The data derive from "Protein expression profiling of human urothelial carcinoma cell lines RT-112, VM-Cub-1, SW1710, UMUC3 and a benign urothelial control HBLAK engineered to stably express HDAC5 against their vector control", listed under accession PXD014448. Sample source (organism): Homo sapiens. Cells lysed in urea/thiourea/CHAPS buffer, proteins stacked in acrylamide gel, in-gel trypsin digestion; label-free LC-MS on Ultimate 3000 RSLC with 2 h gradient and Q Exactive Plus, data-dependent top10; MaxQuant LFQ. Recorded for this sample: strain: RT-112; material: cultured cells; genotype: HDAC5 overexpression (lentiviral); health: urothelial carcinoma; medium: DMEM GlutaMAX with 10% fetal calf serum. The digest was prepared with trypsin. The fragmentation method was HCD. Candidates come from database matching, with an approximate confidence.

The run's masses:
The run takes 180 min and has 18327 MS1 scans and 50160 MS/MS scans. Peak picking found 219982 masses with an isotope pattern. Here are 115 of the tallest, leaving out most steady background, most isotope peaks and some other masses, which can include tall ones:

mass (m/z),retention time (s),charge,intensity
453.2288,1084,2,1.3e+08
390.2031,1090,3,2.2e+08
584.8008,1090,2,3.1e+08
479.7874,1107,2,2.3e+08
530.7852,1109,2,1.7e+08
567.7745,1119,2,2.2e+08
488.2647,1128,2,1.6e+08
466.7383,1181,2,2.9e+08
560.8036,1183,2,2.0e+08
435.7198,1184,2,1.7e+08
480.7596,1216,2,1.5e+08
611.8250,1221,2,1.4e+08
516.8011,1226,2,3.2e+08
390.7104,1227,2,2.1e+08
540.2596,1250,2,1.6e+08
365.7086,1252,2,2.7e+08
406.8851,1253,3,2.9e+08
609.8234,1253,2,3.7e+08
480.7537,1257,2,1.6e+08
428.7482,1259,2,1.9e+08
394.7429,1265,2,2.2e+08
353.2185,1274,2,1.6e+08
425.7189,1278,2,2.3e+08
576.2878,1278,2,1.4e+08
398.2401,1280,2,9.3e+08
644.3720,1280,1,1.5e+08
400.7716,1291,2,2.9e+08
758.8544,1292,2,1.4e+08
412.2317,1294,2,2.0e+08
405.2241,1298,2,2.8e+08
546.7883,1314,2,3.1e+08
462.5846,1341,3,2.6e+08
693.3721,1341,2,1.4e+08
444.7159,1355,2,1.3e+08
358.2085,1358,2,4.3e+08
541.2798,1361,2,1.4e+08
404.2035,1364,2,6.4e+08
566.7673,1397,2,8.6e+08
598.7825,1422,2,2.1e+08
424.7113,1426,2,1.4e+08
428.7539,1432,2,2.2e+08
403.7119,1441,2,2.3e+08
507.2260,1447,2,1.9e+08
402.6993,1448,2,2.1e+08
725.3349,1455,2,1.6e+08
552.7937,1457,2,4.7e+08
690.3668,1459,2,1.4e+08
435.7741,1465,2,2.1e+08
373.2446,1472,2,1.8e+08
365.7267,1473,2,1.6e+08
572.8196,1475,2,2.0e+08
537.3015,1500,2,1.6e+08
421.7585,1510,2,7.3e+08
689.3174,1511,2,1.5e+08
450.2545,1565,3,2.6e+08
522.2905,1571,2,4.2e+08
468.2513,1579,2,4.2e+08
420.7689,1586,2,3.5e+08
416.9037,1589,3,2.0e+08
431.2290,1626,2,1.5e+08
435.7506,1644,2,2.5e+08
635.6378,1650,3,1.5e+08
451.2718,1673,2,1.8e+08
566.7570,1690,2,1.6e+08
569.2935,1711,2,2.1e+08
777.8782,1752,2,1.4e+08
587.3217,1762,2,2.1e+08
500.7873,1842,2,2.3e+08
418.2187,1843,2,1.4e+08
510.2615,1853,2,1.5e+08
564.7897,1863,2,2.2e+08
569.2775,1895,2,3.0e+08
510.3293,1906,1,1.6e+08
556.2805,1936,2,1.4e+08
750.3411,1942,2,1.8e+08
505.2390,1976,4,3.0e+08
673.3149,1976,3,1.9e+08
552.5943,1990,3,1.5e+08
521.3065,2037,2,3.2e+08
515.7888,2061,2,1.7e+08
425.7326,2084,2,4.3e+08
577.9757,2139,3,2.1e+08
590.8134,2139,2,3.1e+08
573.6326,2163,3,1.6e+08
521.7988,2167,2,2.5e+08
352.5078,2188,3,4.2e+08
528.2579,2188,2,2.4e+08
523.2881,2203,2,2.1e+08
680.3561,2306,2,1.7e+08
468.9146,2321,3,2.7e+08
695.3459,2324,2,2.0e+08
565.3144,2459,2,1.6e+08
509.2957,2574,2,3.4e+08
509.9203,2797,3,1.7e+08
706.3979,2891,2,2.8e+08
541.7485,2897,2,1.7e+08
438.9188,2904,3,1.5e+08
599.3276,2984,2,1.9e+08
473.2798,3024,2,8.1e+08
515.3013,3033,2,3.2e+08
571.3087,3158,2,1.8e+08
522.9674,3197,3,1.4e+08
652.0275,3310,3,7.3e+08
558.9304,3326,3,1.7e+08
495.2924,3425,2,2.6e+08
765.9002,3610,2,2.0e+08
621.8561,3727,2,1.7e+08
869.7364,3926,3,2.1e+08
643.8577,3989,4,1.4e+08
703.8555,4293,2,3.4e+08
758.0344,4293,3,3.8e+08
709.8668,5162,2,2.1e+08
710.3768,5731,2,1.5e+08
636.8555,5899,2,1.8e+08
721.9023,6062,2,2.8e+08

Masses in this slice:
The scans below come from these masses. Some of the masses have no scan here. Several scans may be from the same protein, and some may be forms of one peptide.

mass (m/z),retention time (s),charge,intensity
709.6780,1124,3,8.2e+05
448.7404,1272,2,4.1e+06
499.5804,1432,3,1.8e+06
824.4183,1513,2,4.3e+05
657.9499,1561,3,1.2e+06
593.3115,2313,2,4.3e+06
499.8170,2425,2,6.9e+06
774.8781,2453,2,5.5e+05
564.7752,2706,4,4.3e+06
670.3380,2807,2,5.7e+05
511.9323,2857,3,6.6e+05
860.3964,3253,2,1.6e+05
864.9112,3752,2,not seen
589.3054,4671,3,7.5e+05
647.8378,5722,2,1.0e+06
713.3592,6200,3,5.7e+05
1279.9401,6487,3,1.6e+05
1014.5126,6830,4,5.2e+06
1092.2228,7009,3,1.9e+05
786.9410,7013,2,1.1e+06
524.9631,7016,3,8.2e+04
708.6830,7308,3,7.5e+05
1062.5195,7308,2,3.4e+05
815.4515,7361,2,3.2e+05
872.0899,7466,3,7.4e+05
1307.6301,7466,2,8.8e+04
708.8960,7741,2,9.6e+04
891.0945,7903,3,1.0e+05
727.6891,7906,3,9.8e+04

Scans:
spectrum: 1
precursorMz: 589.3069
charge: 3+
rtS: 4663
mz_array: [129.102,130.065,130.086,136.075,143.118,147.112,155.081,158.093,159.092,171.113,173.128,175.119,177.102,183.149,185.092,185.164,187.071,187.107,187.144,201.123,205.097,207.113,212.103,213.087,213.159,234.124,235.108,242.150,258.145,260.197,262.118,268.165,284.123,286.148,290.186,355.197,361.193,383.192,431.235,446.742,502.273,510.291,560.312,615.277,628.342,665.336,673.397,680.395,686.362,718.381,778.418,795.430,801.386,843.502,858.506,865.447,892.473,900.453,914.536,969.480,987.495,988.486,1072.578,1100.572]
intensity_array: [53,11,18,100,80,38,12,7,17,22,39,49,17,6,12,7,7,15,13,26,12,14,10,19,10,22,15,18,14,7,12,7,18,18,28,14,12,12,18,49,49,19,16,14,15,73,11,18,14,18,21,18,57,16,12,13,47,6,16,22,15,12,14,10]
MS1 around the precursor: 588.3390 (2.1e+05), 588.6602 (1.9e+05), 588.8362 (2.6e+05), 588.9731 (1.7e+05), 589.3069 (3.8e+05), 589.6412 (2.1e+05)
Leading candidate: SGGHTPKALPGPGGSM(+15.99)GLK isolated at M+1
Assignment confidence: low
Also possible: SGGHTPKLAPGPGGSM(+15.99)GLK isolated at M+1 (very low)
From: B-cell CLL/lymphoma 9 protein (BCL9, O00512), if the peptide is right
Marked peaks for the first candidate:
665.336	b7
801.386	y9-H2O
129.102	y1-H2O
502.273	b11²⁺
147.112	y1
130.086	y1-NH3
1100.572	b12
260.197	y2

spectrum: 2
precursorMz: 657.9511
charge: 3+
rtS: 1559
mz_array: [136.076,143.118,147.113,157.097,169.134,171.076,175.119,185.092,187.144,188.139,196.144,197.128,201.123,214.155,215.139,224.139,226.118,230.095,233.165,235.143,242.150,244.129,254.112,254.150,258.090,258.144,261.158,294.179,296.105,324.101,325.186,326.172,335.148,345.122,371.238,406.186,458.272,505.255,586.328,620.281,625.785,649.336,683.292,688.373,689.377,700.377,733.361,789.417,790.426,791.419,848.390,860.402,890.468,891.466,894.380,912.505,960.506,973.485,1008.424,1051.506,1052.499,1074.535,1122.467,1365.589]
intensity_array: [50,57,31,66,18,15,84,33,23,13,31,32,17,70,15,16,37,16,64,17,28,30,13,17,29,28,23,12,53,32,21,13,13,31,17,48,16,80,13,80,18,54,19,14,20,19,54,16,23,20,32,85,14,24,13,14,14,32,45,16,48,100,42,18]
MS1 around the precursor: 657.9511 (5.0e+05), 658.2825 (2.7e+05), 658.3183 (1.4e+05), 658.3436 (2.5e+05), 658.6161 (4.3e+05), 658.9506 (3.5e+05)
Leading candidate: SPC(+57.02)YVDKNC(+57.02)DLDVAC(+57.02)R
Assignment confidence: high
From: Aldehyde dehydrogenase, dimeric NADP-preferring (ALDH3A1, P30838)
Marked peaks:
175.119	y1
505.255	y4
620.281	y5
157.097	a2
733.361	y6
136.076	imm(Y)
406.186	y3
1008.424	y8
1122.467	y9
185.092	b2
848.390	y7
345.122	b3
683.292	y11²⁺
625.785	y10²⁺
1365.589	y11
335.148	y2
894.380	y14²⁺

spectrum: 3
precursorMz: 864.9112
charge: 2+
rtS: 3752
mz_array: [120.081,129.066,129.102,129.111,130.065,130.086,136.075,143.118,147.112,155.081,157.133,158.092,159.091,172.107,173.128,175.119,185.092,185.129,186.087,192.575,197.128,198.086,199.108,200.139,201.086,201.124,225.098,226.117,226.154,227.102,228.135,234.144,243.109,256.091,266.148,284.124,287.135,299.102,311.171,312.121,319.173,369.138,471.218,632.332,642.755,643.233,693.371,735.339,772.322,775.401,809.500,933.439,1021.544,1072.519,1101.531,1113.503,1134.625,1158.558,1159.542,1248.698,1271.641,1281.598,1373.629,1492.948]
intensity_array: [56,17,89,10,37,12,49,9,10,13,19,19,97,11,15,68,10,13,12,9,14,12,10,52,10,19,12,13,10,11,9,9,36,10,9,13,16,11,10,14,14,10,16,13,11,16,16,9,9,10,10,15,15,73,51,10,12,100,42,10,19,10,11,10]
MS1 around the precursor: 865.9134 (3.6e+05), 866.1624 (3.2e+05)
Leading candidate: EEAGALGPAWDESQLR
Assignment confidence: fairly high
From: Hypoxia-inducible factor 1-alpha inhibitor (HIF1AN, Q9NWT6)
Marked peaks:
1158.558	y10
159.091	imm(W)
175.119	y1
1101.531	y9
158.092	y1-NH3
1271.641	y11
933.439	y7
312.121	b3-H2O
632.332	y5
226.117	internal GPA
369.138	b4-H2O

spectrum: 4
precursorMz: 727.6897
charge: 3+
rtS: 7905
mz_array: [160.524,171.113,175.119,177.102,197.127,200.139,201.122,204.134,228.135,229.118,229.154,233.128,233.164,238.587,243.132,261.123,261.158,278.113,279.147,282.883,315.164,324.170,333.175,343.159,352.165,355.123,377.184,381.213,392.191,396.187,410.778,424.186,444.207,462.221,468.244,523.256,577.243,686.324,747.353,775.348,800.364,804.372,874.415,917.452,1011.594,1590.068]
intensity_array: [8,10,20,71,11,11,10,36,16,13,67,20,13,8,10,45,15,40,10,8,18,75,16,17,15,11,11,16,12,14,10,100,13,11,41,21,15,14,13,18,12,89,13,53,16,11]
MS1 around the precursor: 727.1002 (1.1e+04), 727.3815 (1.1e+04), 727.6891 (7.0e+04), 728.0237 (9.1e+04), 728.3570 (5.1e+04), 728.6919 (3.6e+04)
Leading candidate: (+57.02)-FFPYYVYNIIGGLDEEGK
Assignment confidence: medium
From: Proteasome subunit beta type-1 (PSMB1, P20618), if the peptide is right
Marked peaks:
424.186	internal PYY
804.372	y8
324.170	a2
177.102	a1
917.452	y9
261.123	internal PY
278.113	internal YN
204.134	y2
523.256	internal PYYV
233.128	internal PY-CO
315.164	y3-H2O
775.348	b5
343.159	internal GGLD
333.175	y3
228.135	internal NI
577.243	y5
352.165	b2
229.118	internal LD
747.353	y7
444.207	y4-H2O
874.415	b6
800.364	internal PYYVYN
462.221	y4
377.184	internal VYN
200.139	internal NI-CO
201.122	internal LD-CO
171.113	internal IG

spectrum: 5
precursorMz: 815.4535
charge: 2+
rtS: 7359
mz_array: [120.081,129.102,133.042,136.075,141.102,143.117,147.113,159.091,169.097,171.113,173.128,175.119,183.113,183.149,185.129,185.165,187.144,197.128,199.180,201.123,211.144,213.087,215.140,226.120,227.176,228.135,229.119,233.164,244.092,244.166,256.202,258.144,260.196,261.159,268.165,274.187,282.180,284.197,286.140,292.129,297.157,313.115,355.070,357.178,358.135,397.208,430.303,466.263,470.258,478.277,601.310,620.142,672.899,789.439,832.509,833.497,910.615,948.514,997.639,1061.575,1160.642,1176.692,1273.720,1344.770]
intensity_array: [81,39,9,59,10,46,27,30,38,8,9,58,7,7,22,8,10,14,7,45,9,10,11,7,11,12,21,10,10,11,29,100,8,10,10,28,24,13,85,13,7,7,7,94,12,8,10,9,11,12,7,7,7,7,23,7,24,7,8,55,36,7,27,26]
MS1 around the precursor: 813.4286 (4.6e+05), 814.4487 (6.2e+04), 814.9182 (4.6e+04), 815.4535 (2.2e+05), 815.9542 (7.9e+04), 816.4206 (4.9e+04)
Leading candidate: (+57.02)-DLALVNDQLLGFVR
Assignment confidence: medium
From: Sister chromatid cohesion protein PDS5 homolog A (PDS5A, Q29RF7), if the peptide is right
Marked peaks:
258.144	a2
357.178	b3
286.140	b2
120.081	imm(F)
175.119	y1
1061.575	y9
143.117	internal LG-CO
1160.642	y10
274.187	y2
1273.720	y11
1344.770	y12
832.509	y7
185.129	internal LA
284.197	internal ALV
358.135	internal NDQ
478.277	y4
227.176	internal LL
470.258	b4
244.092	internal DQ
171.113	internal LG
199.180	internal LL-CO

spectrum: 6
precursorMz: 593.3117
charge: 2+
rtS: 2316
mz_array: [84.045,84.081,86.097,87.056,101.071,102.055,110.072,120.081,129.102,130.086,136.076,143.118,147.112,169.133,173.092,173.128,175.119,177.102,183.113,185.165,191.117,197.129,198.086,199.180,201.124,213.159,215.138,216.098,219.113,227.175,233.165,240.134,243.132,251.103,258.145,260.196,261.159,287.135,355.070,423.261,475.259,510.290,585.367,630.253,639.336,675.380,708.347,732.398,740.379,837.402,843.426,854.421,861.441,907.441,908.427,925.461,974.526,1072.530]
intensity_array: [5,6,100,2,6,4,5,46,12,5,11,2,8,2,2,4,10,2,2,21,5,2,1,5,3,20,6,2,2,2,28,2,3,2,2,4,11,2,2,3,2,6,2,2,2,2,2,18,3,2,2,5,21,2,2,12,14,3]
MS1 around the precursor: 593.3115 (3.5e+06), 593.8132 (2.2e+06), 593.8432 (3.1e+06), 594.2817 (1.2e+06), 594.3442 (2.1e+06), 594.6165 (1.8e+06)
Leading candidate: IFANTESYLK
Assignment confidence: high
From: Nuclear cap-binding protein subunit 1 (NCBP1, Q09161)
Marked peaks:
86.097	imm(L/I)
120.081	imm(F)
233.165	a2
925.461	y8
129.102	y1-H2O
136.076	imm(Y)
261.159	b2
147.112	y1
84.081	imm(K-NH3)
510.290	y4
854.421	y7
84.045	imm(E-H2O)
130.086	y1-NH3
191.117	internal FA-CO
102.055	imm(E)
260.196	y2
1072.530	y9
423.261	y3
740.379	y6
219.113	internal FA
87.056	imm(N)
639.336	y5
251.103	internal SY
216.098	internal NT
837.402	y7-NH3
287.135	internal ANT
198.086	internal NT-H2O
Probably co-isolated: VLIEGSINSVR, 2+, precursor 593.84. Ions: y1 175.119, b2 213.159, y4 475.259, y6 675.380, y7 732.398, y8 861.441, y9 974.526

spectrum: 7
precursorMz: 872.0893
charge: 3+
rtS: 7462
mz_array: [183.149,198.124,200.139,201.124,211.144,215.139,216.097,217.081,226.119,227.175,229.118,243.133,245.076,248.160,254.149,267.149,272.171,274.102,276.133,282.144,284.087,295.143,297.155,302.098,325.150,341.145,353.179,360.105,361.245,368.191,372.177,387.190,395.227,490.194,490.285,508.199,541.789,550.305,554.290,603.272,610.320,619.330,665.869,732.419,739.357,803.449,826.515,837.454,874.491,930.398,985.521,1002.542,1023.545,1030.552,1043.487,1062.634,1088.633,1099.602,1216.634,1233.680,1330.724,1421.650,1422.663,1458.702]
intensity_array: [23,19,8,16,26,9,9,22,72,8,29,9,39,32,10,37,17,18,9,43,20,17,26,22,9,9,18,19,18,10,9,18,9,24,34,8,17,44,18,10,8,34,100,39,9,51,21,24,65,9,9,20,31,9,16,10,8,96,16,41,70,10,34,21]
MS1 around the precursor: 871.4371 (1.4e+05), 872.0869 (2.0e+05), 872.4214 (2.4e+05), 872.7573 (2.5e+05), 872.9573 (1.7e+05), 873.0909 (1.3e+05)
Leading candidate: FFQSFSDALIDEDPQAALEELTK
Assignment confidence: high
From: Protein SGT1 homolog (SUGT1, Q9Y2Z0)
Marked peaks:
1099.602	y10
874.491	y8
803.449	y7
550.305	y10²⁺
732.419	y6
267.149	a2
490.285	y4
619.330	y5
248.160	y2
297.155	internal PQA
1458.702	y13
1002.542	y9
360.105	internal DED
361.245	y3
274.102	internal SDA
387.190	internal SDAL
541.789	y10-NH3²⁺
295.143	b2
1043.487	b9
368.191	internal PQAA
985.521	y9-NH3
372.177	internal LEE
341.145	internal DPQ
930.398	b8
610.320	internal PQAALE

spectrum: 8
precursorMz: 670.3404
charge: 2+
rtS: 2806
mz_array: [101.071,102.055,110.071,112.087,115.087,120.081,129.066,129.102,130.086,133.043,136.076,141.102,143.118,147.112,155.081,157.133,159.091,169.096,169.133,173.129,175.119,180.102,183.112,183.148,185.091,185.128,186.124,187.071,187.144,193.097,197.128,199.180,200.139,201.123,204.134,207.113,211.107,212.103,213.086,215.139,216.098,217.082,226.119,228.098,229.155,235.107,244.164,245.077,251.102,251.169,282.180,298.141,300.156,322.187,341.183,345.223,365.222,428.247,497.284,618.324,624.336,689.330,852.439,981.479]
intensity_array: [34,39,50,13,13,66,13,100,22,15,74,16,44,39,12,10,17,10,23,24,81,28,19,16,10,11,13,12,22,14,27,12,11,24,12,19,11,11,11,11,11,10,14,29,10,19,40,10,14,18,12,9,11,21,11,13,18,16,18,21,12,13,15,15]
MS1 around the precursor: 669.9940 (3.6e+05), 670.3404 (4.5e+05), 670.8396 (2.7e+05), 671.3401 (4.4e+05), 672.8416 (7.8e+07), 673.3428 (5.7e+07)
Leading candidate: GSTLEEVYGSVAK
Assignment confidence: fairly high
From: DNA polymerase epsilon catalytic subunit A (POLE, Q07864)
Marked peaks:
129.102	y1-H2O
136.076	imm(Y)
147.112	y1
102.055	imm(E)
228.098	b3-H2O
201.123	y2-NH3
130.086	y1-NH3
981.479	y9
852.439	y8
624.336	y6
341.183	b4-H2O
200.139	y2-H2O

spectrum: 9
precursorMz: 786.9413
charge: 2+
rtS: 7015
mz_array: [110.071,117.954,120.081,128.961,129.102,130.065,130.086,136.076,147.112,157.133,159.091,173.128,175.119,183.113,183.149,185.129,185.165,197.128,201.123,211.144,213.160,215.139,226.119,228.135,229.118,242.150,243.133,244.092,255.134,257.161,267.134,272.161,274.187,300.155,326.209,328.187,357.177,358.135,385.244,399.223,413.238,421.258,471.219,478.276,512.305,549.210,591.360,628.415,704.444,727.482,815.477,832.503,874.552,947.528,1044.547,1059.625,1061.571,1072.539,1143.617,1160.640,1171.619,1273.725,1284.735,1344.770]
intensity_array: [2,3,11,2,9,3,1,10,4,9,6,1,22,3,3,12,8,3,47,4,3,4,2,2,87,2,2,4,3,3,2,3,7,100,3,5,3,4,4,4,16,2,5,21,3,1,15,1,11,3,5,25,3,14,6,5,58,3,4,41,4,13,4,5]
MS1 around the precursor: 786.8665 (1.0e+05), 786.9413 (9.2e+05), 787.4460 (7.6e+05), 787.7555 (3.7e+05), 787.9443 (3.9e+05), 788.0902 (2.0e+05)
Leading candidate: DLALVNDQLLGFVR
Assignment confidence: high
From: Sister chromatid cohesion protein PDS5 homolog A (PDS5A, Q29RF7)
Marked peaks:
300.155	b3
229.118	b2
1061.571	y9
201.123	a2
1160.640	y10
832.503	y7
175.119	y1
478.276	y4
413.238	b4
591.360	y5
947.528	y8
1273.725	y11
185.129	internal LA
120.081	imm(F)
704.444	y6
157.133	internal LA-CO
185.165	internal LV-CO
274.187	y2
1044.547	y9-NH3
1344.770	y12
815.477	y7-NH3
471.219	internal NDQL
244.092	internal DQ
1143.617	y10-NH3
385.244	a4
358.135	internal NDQ
213.160	internal LV
257.161	y2-NH3
357.177	internal DQL
512.305	b5
272.161	a3
421.258	y3
242.150	internal QL

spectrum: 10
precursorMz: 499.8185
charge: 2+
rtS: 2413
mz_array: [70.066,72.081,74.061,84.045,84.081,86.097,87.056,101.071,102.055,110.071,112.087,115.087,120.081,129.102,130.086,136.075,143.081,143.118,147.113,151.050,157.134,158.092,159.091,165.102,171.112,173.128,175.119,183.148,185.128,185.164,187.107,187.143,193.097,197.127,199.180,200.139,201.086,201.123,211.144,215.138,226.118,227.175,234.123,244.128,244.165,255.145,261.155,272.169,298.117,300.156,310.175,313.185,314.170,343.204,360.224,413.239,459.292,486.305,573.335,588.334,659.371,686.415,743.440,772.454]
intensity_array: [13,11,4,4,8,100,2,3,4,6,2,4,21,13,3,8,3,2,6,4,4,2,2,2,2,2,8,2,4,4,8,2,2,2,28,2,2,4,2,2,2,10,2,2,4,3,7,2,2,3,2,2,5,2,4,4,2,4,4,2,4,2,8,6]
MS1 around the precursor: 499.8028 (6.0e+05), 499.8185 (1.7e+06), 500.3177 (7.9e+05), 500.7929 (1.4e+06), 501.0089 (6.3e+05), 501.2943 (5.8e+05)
Leading candidate: IIIAEVVNK
Assignment confidence: fairly high
From: Unconventional myosin-Ib (MYO1B, O43795)
Marked peaks:
86.097	imm(L/I)
199.180	a2
129.102	y1-H2O
72.081	imm(V)
227.175	b2
84.081	imm(K-NH3)
261.155	y2
772.454	y7
147.113	y1
314.170	internal IAE
84.045	imm(E-H2O)
102.055	imm(E)
659.371	y6
360.224	y3
185.128	internal IA
157.134	internal IA-CO
413.239	internal IAEV
300.156	internal AEV
130.086	y1-NH3
459.292	y4
588.334	y5
201.086	internal AE
87.056	imm(N)
244.128	y2-NH3
313.185	internal VVN

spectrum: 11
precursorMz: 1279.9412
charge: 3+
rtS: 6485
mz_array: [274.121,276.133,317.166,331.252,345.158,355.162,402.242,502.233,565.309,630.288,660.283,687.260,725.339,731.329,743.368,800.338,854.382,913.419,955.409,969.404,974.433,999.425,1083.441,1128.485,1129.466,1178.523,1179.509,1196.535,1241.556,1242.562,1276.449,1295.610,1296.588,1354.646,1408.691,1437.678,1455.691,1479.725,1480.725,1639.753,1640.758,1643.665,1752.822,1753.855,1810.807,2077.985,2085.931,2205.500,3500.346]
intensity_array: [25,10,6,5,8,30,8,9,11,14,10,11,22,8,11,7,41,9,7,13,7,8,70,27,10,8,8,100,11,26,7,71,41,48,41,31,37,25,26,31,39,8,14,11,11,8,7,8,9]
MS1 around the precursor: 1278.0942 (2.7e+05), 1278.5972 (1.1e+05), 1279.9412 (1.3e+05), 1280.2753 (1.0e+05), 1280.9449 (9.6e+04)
Leading candidate: LAQEPC(+57.02)YHEIITPEQFQLC(+57.02)ALVINDEC(+57.02)YQVR isolated at M+1
Assignment confidence: medium
Also possible: LAQEPC(+57.02)YHEIITPEQ(+0.98)FQLC(+57.02)ALVINDEC(+57.02)YQVR (very low); LAQEPC(+57.02)YHEIITPEQFQ(+0.98)LC(+57.02)ALVINDEC(+57.02)YQVR (very low)
From: Sister chromatid cohesion protein PDS5 homolog A (PDS5A, Q29RF7)
Marked peaks for the first candidate:
1196.535	y9
1295.610	y10
1083.441	y8
1354.646	b11
1408.691	y11
854.382	y6
1640.758	y26-H2O²⁺
1455.691	b12
1639.753	y13
1437.678	b12-H2O
355.162	internal QEP
1128.485	b9
1480.725	y12 isotope
1242.562	b10 isotope
274.121	internal LC(+57.02)
1479.725	y12
725.339	y5
630.288	internal PEQFQ
1752.822	y14
969.404	y7
743.368	internal PEQFQL
687.260	internal PC(+57.02)YHE
1241.556	b10
565.309	y4
276.133	internal QF
1179.509	y9-NH3
402.242	y3
345.158	internal LC(+57.02)A
1178.523	y9-H2O
999.425	b8
800.338	internal PC(+57.02)YHEI

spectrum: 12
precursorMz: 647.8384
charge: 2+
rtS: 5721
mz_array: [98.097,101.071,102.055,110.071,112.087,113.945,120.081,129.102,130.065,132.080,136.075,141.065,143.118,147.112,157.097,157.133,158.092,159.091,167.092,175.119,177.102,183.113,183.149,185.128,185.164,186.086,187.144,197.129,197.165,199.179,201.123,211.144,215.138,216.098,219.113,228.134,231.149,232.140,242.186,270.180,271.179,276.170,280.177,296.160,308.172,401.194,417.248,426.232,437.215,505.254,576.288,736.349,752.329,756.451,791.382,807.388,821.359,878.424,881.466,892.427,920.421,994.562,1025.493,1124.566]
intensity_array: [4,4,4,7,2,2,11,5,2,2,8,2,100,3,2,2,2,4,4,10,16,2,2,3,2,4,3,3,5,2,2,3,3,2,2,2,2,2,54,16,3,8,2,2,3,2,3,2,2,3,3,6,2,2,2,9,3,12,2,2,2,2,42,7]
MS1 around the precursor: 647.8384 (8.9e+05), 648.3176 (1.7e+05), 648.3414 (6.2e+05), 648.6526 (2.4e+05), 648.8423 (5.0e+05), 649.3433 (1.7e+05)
Leading candidate: (+57.02)-IVFAAGNFWGR
Assignment confidence: fairly high
From: Ornithine aminotransferase, mitochondrial (OAT, P04181)
Marked peaks:
143.118	a1
242.186	a2
1025.493	y9
270.180	b2
878.424	y8
120.081	imm(F)
175.119	y1
807.388	y7
1124.566	y10
736.349	y6
159.091	imm(W)
417.248	b3
401.194	y3-NH3
112.087	imm(R-NH3)
219.113	internal FA
232.140	y2
158.092	y1-NH3

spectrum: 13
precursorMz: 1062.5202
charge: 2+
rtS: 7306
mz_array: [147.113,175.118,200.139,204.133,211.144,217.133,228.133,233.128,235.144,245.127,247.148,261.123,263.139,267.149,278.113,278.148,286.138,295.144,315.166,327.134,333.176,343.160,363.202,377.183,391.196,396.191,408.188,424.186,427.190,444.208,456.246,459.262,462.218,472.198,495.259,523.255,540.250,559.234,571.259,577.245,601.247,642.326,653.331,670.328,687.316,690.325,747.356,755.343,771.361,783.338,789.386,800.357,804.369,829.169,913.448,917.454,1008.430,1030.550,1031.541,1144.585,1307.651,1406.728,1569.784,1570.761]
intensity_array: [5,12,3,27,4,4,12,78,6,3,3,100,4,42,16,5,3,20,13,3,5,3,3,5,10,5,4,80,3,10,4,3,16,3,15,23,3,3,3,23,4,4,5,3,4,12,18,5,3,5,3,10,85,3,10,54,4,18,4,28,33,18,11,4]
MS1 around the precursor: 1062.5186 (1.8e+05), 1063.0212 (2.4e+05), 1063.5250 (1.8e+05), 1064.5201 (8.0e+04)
Leading candidate: FFPYYVYNIIGGLDEEGK
Assignment confidence: high
From: Proteasome subunit beta type-1 (PSMB1, P20618)
Marked peaks:
261.123	internal PY
804.369	y8
424.186	internal PYY
233.128	internal PY-CO
917.454	y9
267.149	a2
1307.651	y12
1144.585	y11
204.133	y2
523.255	internal PYYV
577.245	y5
295.144	b2
747.356	y7
1030.550	y10
1406.728	y13
278.113	internal YN
462.218	y4
315.166	y3-H2O
228.133	internal NI
690.325	y6
1569.784	y14
391.196	internal YNI
444.208	y4-H2O
800.357	internal PYYVYN
235.144	internal YV-CO
333.176	y3
147.113	y1
377.183	internal VYN
263.139	internal YV
217.133	internal FP-CO
408.188	internal FPY
559.234	y5-H2O
327.134	internal YY
286.138	internal GLD
245.127	internal FP
343.160	internal GGLD
200.139	internal NI-CO

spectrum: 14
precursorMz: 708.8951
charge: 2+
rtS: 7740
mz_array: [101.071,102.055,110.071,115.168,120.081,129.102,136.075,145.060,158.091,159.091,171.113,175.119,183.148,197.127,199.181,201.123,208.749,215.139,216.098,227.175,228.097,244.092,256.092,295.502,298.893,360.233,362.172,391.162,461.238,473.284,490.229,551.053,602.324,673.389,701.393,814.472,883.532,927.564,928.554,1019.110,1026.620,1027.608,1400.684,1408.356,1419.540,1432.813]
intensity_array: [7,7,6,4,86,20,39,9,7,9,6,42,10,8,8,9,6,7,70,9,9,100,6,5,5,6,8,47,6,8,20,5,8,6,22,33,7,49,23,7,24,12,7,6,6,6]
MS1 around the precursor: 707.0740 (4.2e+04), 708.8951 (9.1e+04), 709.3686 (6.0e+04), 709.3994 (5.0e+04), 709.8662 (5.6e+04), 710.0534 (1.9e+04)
Leading candidate: (+57.02)-DAFVILVENALR
Assignment confidence: medium
From: Choline transporter-like protein 1 (SLC44A1, Q8WWI5), if the peptide is right
Marked peaks:
244.092	b2
120.081	imm(F)
216.098	a2
927.564	y8
391.162	b3
175.119	y1
814.472	y7
1026.620	y9
701.393	y6
490.229	b4
227.175	internal IL
145.060	a1
602.324	y5
199.181	internal IL-CO
473.284	y4
158.091	y1-NH3
102.055	imm(E)

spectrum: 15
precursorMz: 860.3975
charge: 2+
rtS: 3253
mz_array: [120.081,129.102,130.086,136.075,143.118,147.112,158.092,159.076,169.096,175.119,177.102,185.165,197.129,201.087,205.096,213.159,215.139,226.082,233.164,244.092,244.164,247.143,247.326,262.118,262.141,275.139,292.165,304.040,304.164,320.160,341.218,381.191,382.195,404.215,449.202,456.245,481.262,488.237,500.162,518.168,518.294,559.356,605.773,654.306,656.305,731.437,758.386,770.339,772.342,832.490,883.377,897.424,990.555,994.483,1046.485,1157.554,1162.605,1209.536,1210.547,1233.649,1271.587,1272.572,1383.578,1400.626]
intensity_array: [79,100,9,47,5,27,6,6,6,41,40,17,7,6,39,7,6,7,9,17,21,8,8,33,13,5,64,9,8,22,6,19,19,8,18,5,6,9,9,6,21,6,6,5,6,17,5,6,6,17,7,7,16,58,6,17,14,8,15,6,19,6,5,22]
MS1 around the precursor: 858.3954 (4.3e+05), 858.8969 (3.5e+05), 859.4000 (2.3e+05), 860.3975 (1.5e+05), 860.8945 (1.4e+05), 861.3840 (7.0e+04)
Leading candidate: (+57.02)-VYENYPTYDLTER
Assignment confidence: medium
From: Protein DEK (DEK, P35659), if the peptide is right
Marked peaks:
129.102	a1
292.165	a2
994.483	y8
136.075	imm(Y)
175.119	y1
1400.626	y11
320.160	b2
518.294	y4
1271.587	y10
449.202	b3
244.092	internal EN
1157.554	y9
304.164	y2
197.129	internal LT-H2O
226.082	internal EN-H2O
897.424	y7
158.092	y1-NH3
215.139	internal LT

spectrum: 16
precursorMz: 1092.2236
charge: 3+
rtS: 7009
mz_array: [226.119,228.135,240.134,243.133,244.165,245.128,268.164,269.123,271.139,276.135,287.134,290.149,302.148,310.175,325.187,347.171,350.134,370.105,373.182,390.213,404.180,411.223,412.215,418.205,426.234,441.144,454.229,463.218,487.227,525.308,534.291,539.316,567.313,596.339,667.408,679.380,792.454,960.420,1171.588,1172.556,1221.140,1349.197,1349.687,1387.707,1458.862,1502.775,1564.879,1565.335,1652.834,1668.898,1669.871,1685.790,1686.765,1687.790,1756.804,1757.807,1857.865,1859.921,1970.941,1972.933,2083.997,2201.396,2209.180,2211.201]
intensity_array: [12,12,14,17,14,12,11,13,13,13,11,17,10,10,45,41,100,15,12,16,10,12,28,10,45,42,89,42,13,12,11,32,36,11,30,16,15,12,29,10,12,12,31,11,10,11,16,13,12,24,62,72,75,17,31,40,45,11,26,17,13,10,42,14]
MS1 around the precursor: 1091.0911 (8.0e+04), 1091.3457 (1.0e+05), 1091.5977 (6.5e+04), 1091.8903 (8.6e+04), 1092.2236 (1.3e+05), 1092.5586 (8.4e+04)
Leading candidate: AFAGASAGSLVASVLLTAPEKIEEC(+57.02)NQFTYK isolated at M+2
Assignment confidence: fairly high
From: Patatin-like phospholipase domain-containing protein 4 (PNPLA4, P41247)
Marked peaks:
1685.790	y13
426.234	internal APEK
1857.865	y15
347.171	b4
1757.807	y14 isotope
1349.687	b27-NH3²⁺
1756.804	y14
1970.941	y16
290.149	b3
390.213	a5
487.227	b6-H2O
276.135	internal FAG
271.139	y4-NH3²⁺
411.223	y3
960.420	y7
1349.197	y24²⁺
287.134	internal AGAS
310.175	y2
418.205	b5

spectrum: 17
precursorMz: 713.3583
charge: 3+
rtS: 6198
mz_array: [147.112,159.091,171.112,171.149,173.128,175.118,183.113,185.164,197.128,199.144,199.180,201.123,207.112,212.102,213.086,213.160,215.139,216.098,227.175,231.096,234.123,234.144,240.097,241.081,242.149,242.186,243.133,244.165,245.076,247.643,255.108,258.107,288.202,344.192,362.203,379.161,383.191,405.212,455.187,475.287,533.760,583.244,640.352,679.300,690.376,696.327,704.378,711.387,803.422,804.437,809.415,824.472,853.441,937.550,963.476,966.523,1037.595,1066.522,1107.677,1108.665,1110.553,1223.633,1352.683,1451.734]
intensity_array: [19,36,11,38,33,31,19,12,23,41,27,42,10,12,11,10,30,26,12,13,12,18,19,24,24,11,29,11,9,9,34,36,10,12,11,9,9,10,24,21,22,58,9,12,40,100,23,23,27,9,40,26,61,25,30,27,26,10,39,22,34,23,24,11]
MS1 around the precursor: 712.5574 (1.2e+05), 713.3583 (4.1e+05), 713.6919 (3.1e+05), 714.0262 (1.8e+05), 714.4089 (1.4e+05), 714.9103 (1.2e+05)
Leading candidate: VTEEDIVELFC(+57.02)VC(+57.02)GALKR
Assignment confidence: fairly high
From: Polymerase delta-interacting protein 3 (POLDIP3, Q9BY77)
Marked peaks:
201.123	b2
1110.553	y9
173.128	a2
175.118	y1
963.476	y8
1352.683	y11
704.378	y6
1223.633	y10
183.113	b2-H2O
1451.734	y12

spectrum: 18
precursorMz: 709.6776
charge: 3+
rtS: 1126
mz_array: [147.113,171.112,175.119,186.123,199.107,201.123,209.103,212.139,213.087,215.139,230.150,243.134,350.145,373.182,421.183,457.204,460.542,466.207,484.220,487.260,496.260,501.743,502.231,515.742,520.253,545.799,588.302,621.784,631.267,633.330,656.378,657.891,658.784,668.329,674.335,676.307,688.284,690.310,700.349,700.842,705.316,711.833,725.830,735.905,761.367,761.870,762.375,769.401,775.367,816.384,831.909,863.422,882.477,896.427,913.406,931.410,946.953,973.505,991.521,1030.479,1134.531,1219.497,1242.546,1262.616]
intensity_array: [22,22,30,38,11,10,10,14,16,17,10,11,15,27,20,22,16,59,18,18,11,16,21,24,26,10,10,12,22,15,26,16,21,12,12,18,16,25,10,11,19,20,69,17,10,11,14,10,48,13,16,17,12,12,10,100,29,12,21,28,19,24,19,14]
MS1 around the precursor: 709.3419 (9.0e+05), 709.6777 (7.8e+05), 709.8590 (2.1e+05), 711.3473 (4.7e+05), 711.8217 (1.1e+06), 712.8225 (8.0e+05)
Leading candidate: unknown

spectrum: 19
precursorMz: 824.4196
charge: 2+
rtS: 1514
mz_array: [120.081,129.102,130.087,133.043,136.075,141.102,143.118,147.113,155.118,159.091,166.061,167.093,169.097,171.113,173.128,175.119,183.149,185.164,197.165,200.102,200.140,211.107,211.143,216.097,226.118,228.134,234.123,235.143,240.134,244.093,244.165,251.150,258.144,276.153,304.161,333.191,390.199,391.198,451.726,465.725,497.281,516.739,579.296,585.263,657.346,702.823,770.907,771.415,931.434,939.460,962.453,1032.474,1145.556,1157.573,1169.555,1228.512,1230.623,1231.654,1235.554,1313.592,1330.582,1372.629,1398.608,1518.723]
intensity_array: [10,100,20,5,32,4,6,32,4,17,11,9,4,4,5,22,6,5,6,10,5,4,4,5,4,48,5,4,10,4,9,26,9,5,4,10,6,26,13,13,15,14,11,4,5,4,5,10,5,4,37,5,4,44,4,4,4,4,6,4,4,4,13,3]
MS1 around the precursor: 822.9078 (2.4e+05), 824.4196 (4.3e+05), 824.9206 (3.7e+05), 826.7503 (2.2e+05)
Leading candidate: RAGC(+57.02)IVC(+57.02)NTLINEK
Assignment confidence: fairly high
From: Galectin-8 (LGALS8, O00214)
Marked peaks:
129.102	y1-H2O
147.113	y1
130.087	y1-NH3
516.739	b9²⁺
258.144	y2-H2O
390.199	y3
657.346	b6
931.434	b8
133.043	imm(C(cam))
1032.474	b9
276.153	y2
1145.556	b10

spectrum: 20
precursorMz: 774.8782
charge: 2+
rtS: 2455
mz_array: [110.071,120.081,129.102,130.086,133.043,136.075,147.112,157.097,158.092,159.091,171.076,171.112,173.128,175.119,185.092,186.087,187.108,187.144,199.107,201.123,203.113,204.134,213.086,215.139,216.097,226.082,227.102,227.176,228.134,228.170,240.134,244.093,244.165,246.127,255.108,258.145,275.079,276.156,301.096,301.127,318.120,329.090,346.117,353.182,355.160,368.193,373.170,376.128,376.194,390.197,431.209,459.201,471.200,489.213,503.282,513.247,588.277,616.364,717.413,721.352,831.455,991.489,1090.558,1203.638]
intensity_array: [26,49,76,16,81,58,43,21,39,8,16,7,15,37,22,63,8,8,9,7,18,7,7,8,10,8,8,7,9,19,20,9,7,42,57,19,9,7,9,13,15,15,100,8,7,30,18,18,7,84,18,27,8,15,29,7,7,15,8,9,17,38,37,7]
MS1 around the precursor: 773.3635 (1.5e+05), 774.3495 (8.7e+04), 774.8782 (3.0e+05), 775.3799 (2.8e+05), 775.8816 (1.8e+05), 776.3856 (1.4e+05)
Relative to scan 19, the neutral mass is about 99.08 Da lighter. Shared peaks include that scan's y1, y2 and y3.
Leading candidate: (+57.02)-AGC(+57.02)IVC(+57.02)NTLINEK
Assignment confidence: medium
From: Galectin-8 (LGALS8, O00214), if the peptide is right
Marked peaks:
346.117	b3
390.197	y3
133.043	imm(C(cam))
129.102	y1-H2O
186.087	b2
147.112	y1
158.092	a2
991.489	y8
1090.558	y9
503.282	y4
459.201	b4
258.145	y2-H2O
376.128	internal C(+57.02)NT
373.170	y3-NH3
431.209	a4
831.455	y7
130.086	y1-NH3
616.364	y5
489.213	internal C(+57.02)NTL
318.120	a3
216.097	internal NT
275.079	internal C(+57.02)N
228.134	internal IN
244.093	internal NE
187.144	internal TL-CO
717.413	y6
215.139	internal TL
226.082	internal NE-H2O
276.156	y2
227.176	internal LI
1203.638	y10

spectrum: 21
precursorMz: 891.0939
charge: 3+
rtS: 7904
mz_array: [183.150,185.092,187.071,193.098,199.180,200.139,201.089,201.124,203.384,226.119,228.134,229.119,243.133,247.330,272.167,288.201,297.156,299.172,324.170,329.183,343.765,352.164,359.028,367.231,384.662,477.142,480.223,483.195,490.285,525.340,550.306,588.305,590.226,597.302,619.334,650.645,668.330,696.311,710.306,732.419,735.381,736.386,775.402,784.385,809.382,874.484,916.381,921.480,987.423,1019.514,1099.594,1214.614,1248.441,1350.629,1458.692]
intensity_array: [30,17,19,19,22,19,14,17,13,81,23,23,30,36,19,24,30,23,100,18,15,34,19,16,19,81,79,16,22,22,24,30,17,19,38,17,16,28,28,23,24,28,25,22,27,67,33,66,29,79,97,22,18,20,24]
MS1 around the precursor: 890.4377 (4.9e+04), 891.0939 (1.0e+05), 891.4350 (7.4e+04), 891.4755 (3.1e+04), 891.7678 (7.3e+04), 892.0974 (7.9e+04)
Against scan 7, the neutral mass is about 57.01 Da heavier. The peaks in common include scan 7's y4, y5, y6, y8, y10, y10²⁺ and y13. Moved by the same mass: scan 7's b2 to 352.164, b8 to 987.423.
Leading candidate: (+57.02)-FFQSFSDALIDEDPQAALEELTK
Assignment confidence: medium
From: Protein SGT1 homolog (SUGT1, Q9Y2Z0), if the peptide is right
Marked peaks:
324.170	a2
1099.594	y10
480.223	b3
874.484	y8
619.334	y5
352.164	b2
916.381	b7
297.156	internal PQA
987.423	b8
696.311	b5-H2O
550.306	y10²⁺
1458.692	y13
732.419	y6
490.285	y4
1214.614	y11

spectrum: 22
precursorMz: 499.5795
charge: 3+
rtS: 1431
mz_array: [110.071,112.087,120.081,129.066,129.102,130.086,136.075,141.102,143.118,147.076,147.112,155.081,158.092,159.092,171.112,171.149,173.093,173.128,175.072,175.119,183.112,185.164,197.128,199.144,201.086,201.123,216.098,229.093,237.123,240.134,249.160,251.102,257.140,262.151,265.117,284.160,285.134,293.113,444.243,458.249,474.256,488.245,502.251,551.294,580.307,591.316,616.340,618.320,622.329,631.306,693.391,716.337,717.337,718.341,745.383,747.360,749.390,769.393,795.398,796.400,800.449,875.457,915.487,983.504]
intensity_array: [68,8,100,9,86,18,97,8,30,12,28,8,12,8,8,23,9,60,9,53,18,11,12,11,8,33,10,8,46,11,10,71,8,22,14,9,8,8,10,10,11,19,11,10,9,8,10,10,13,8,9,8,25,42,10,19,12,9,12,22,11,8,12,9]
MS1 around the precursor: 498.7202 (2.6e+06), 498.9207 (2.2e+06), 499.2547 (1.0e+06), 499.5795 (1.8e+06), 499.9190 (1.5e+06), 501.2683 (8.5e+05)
Leading candidate: TYEDIKENLESR
Assignment confidence: fairly high
From: 3-mercaptopyruvate sulfurtransferase (MPST, P25325)
Marked peaks:
136.075	imm(Y)
175.119	y1
237.123	a2
262.151	y2
747.360	y6
265.117	b2
158.092	y1-NH3
618.320	y5
875.457	y7
112.087	imm(R-NH3)

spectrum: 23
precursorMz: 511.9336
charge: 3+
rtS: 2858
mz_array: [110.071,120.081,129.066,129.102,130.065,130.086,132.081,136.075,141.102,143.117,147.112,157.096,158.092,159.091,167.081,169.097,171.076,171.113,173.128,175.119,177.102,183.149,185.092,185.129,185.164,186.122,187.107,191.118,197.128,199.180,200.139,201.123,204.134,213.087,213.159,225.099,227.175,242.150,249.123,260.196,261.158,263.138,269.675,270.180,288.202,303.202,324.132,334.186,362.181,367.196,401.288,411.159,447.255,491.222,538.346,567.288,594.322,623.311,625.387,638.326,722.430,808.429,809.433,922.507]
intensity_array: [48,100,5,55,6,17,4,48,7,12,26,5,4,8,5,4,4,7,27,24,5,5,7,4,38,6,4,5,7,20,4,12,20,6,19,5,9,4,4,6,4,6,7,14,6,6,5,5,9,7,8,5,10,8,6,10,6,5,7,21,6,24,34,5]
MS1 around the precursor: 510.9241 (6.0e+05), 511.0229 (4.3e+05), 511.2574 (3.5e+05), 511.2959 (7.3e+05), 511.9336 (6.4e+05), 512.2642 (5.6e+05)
Leading candidate: (-17.03)-QLHEFSSPSHLLR
Assignment confidence: high
From: Tumor protein 63 (TP63, Q9H3D4)
Marked peaks:
120.081	imm(F)
110.071	imm(H)
175.119	y1
362.181	b3
401.288	y3
491.222	b4
197.128	a2
269.675	y4²⁺
722.430	y6
288.202	y2
538.346	y4
334.186	a3
158.092	y1-NH3
261.158	y4-NH3²⁺

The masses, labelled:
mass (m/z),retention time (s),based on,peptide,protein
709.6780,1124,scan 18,unassigned,-
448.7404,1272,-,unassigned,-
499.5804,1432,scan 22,TYEDIKENLESR,MPST
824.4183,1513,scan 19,RAGC(+57.02)IVC(+57.02)NTLINEK,LGALS8
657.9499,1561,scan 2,SPC(+57.02)YVDKNC(+57.02)DLDVAC(+57.02)R,ALDH3A1
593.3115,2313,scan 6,IFANTESYLK,NCBP1
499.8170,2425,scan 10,IIIAEVVNK,MYO1B
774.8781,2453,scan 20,(+57.02)-AGC(+57.02)IVC(+57.02)NTLINEK (uncertain),"LGALS8, if the peptide is right"
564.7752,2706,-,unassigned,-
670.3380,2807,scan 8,GSTLEEVYGSVAK,POLE
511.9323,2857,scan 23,(-17.03)-QLHEFSSPSHLLR,TP63
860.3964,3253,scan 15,(+57.02)-VYENYPTYDLTER (uncertain),"DEK, if the peptide is right"
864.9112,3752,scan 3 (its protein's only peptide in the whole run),EEAGALGPAWDESQLR,HIF1AN (rests on one peptide)
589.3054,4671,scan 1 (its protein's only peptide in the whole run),SGGHTPKALPGPGGSM(+15.99)GLK isolated at M+1 (only a guess),"BCL9, if the peptide is right (rests on one peptide)"
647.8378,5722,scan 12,(+57.02)-IVFAAGNFWGR,OAT
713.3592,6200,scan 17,VTEEDIVELFC(+57.02)VC(+57.02)GALKR,POLDIP3
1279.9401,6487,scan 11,LAQEPC(+57.02)YHEIITPEQFQLC(+57.02)ALVINDEC(+57.02)YQVR isolated at M+1 (modification uncertain),PDS5A
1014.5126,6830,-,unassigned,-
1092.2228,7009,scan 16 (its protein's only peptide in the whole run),AFAGASAGSLVASVLLTAPEKIEEC(+57.02)NQFTYK isolated at M+2,PNPLA4 (rests on one peptide)
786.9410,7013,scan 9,DLALVNDQLLGFVR,PDS5A
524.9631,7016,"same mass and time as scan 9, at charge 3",DLALVNDQLLGFVR,PDS5A
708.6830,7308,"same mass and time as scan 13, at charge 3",FFPYYVYNIIGGLDEEGK,PSMB1
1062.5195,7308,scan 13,FFPYYVYNIIGGLDEEGK,PSMB1
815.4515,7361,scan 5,(+57.02)-DLALVNDQLLGFVR (uncertain),"PDS5A, if the peptide is right"
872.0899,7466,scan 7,FFQSFSDALIDEDPQAALEELTK,SUGT1
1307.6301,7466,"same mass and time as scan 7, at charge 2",FFQSFSDALIDEDPQAALEELTK,SUGT1
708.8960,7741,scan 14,(+57.02)-DAFVILVENALR (uncertain),"SLC44A1, if the peptide is right"
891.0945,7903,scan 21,(+57.02)-FFQSFSDALIDEDPQAALEELTK (uncertain),"SUGT1, if the peptide is right"
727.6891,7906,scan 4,(+57.02)-FFPYYVYNIIGGLDEEGK (uncertain),"PSMB1, if the peptide is right"

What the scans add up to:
- Scans 9 and 11: 2 peptides of Sister chromatid cohesion protein PDS5 homolog A (PDS5A, Q29RF7). These scans cover residues 391-404 and 899-929 of its 1337 residues. Scan 5 may belong here too.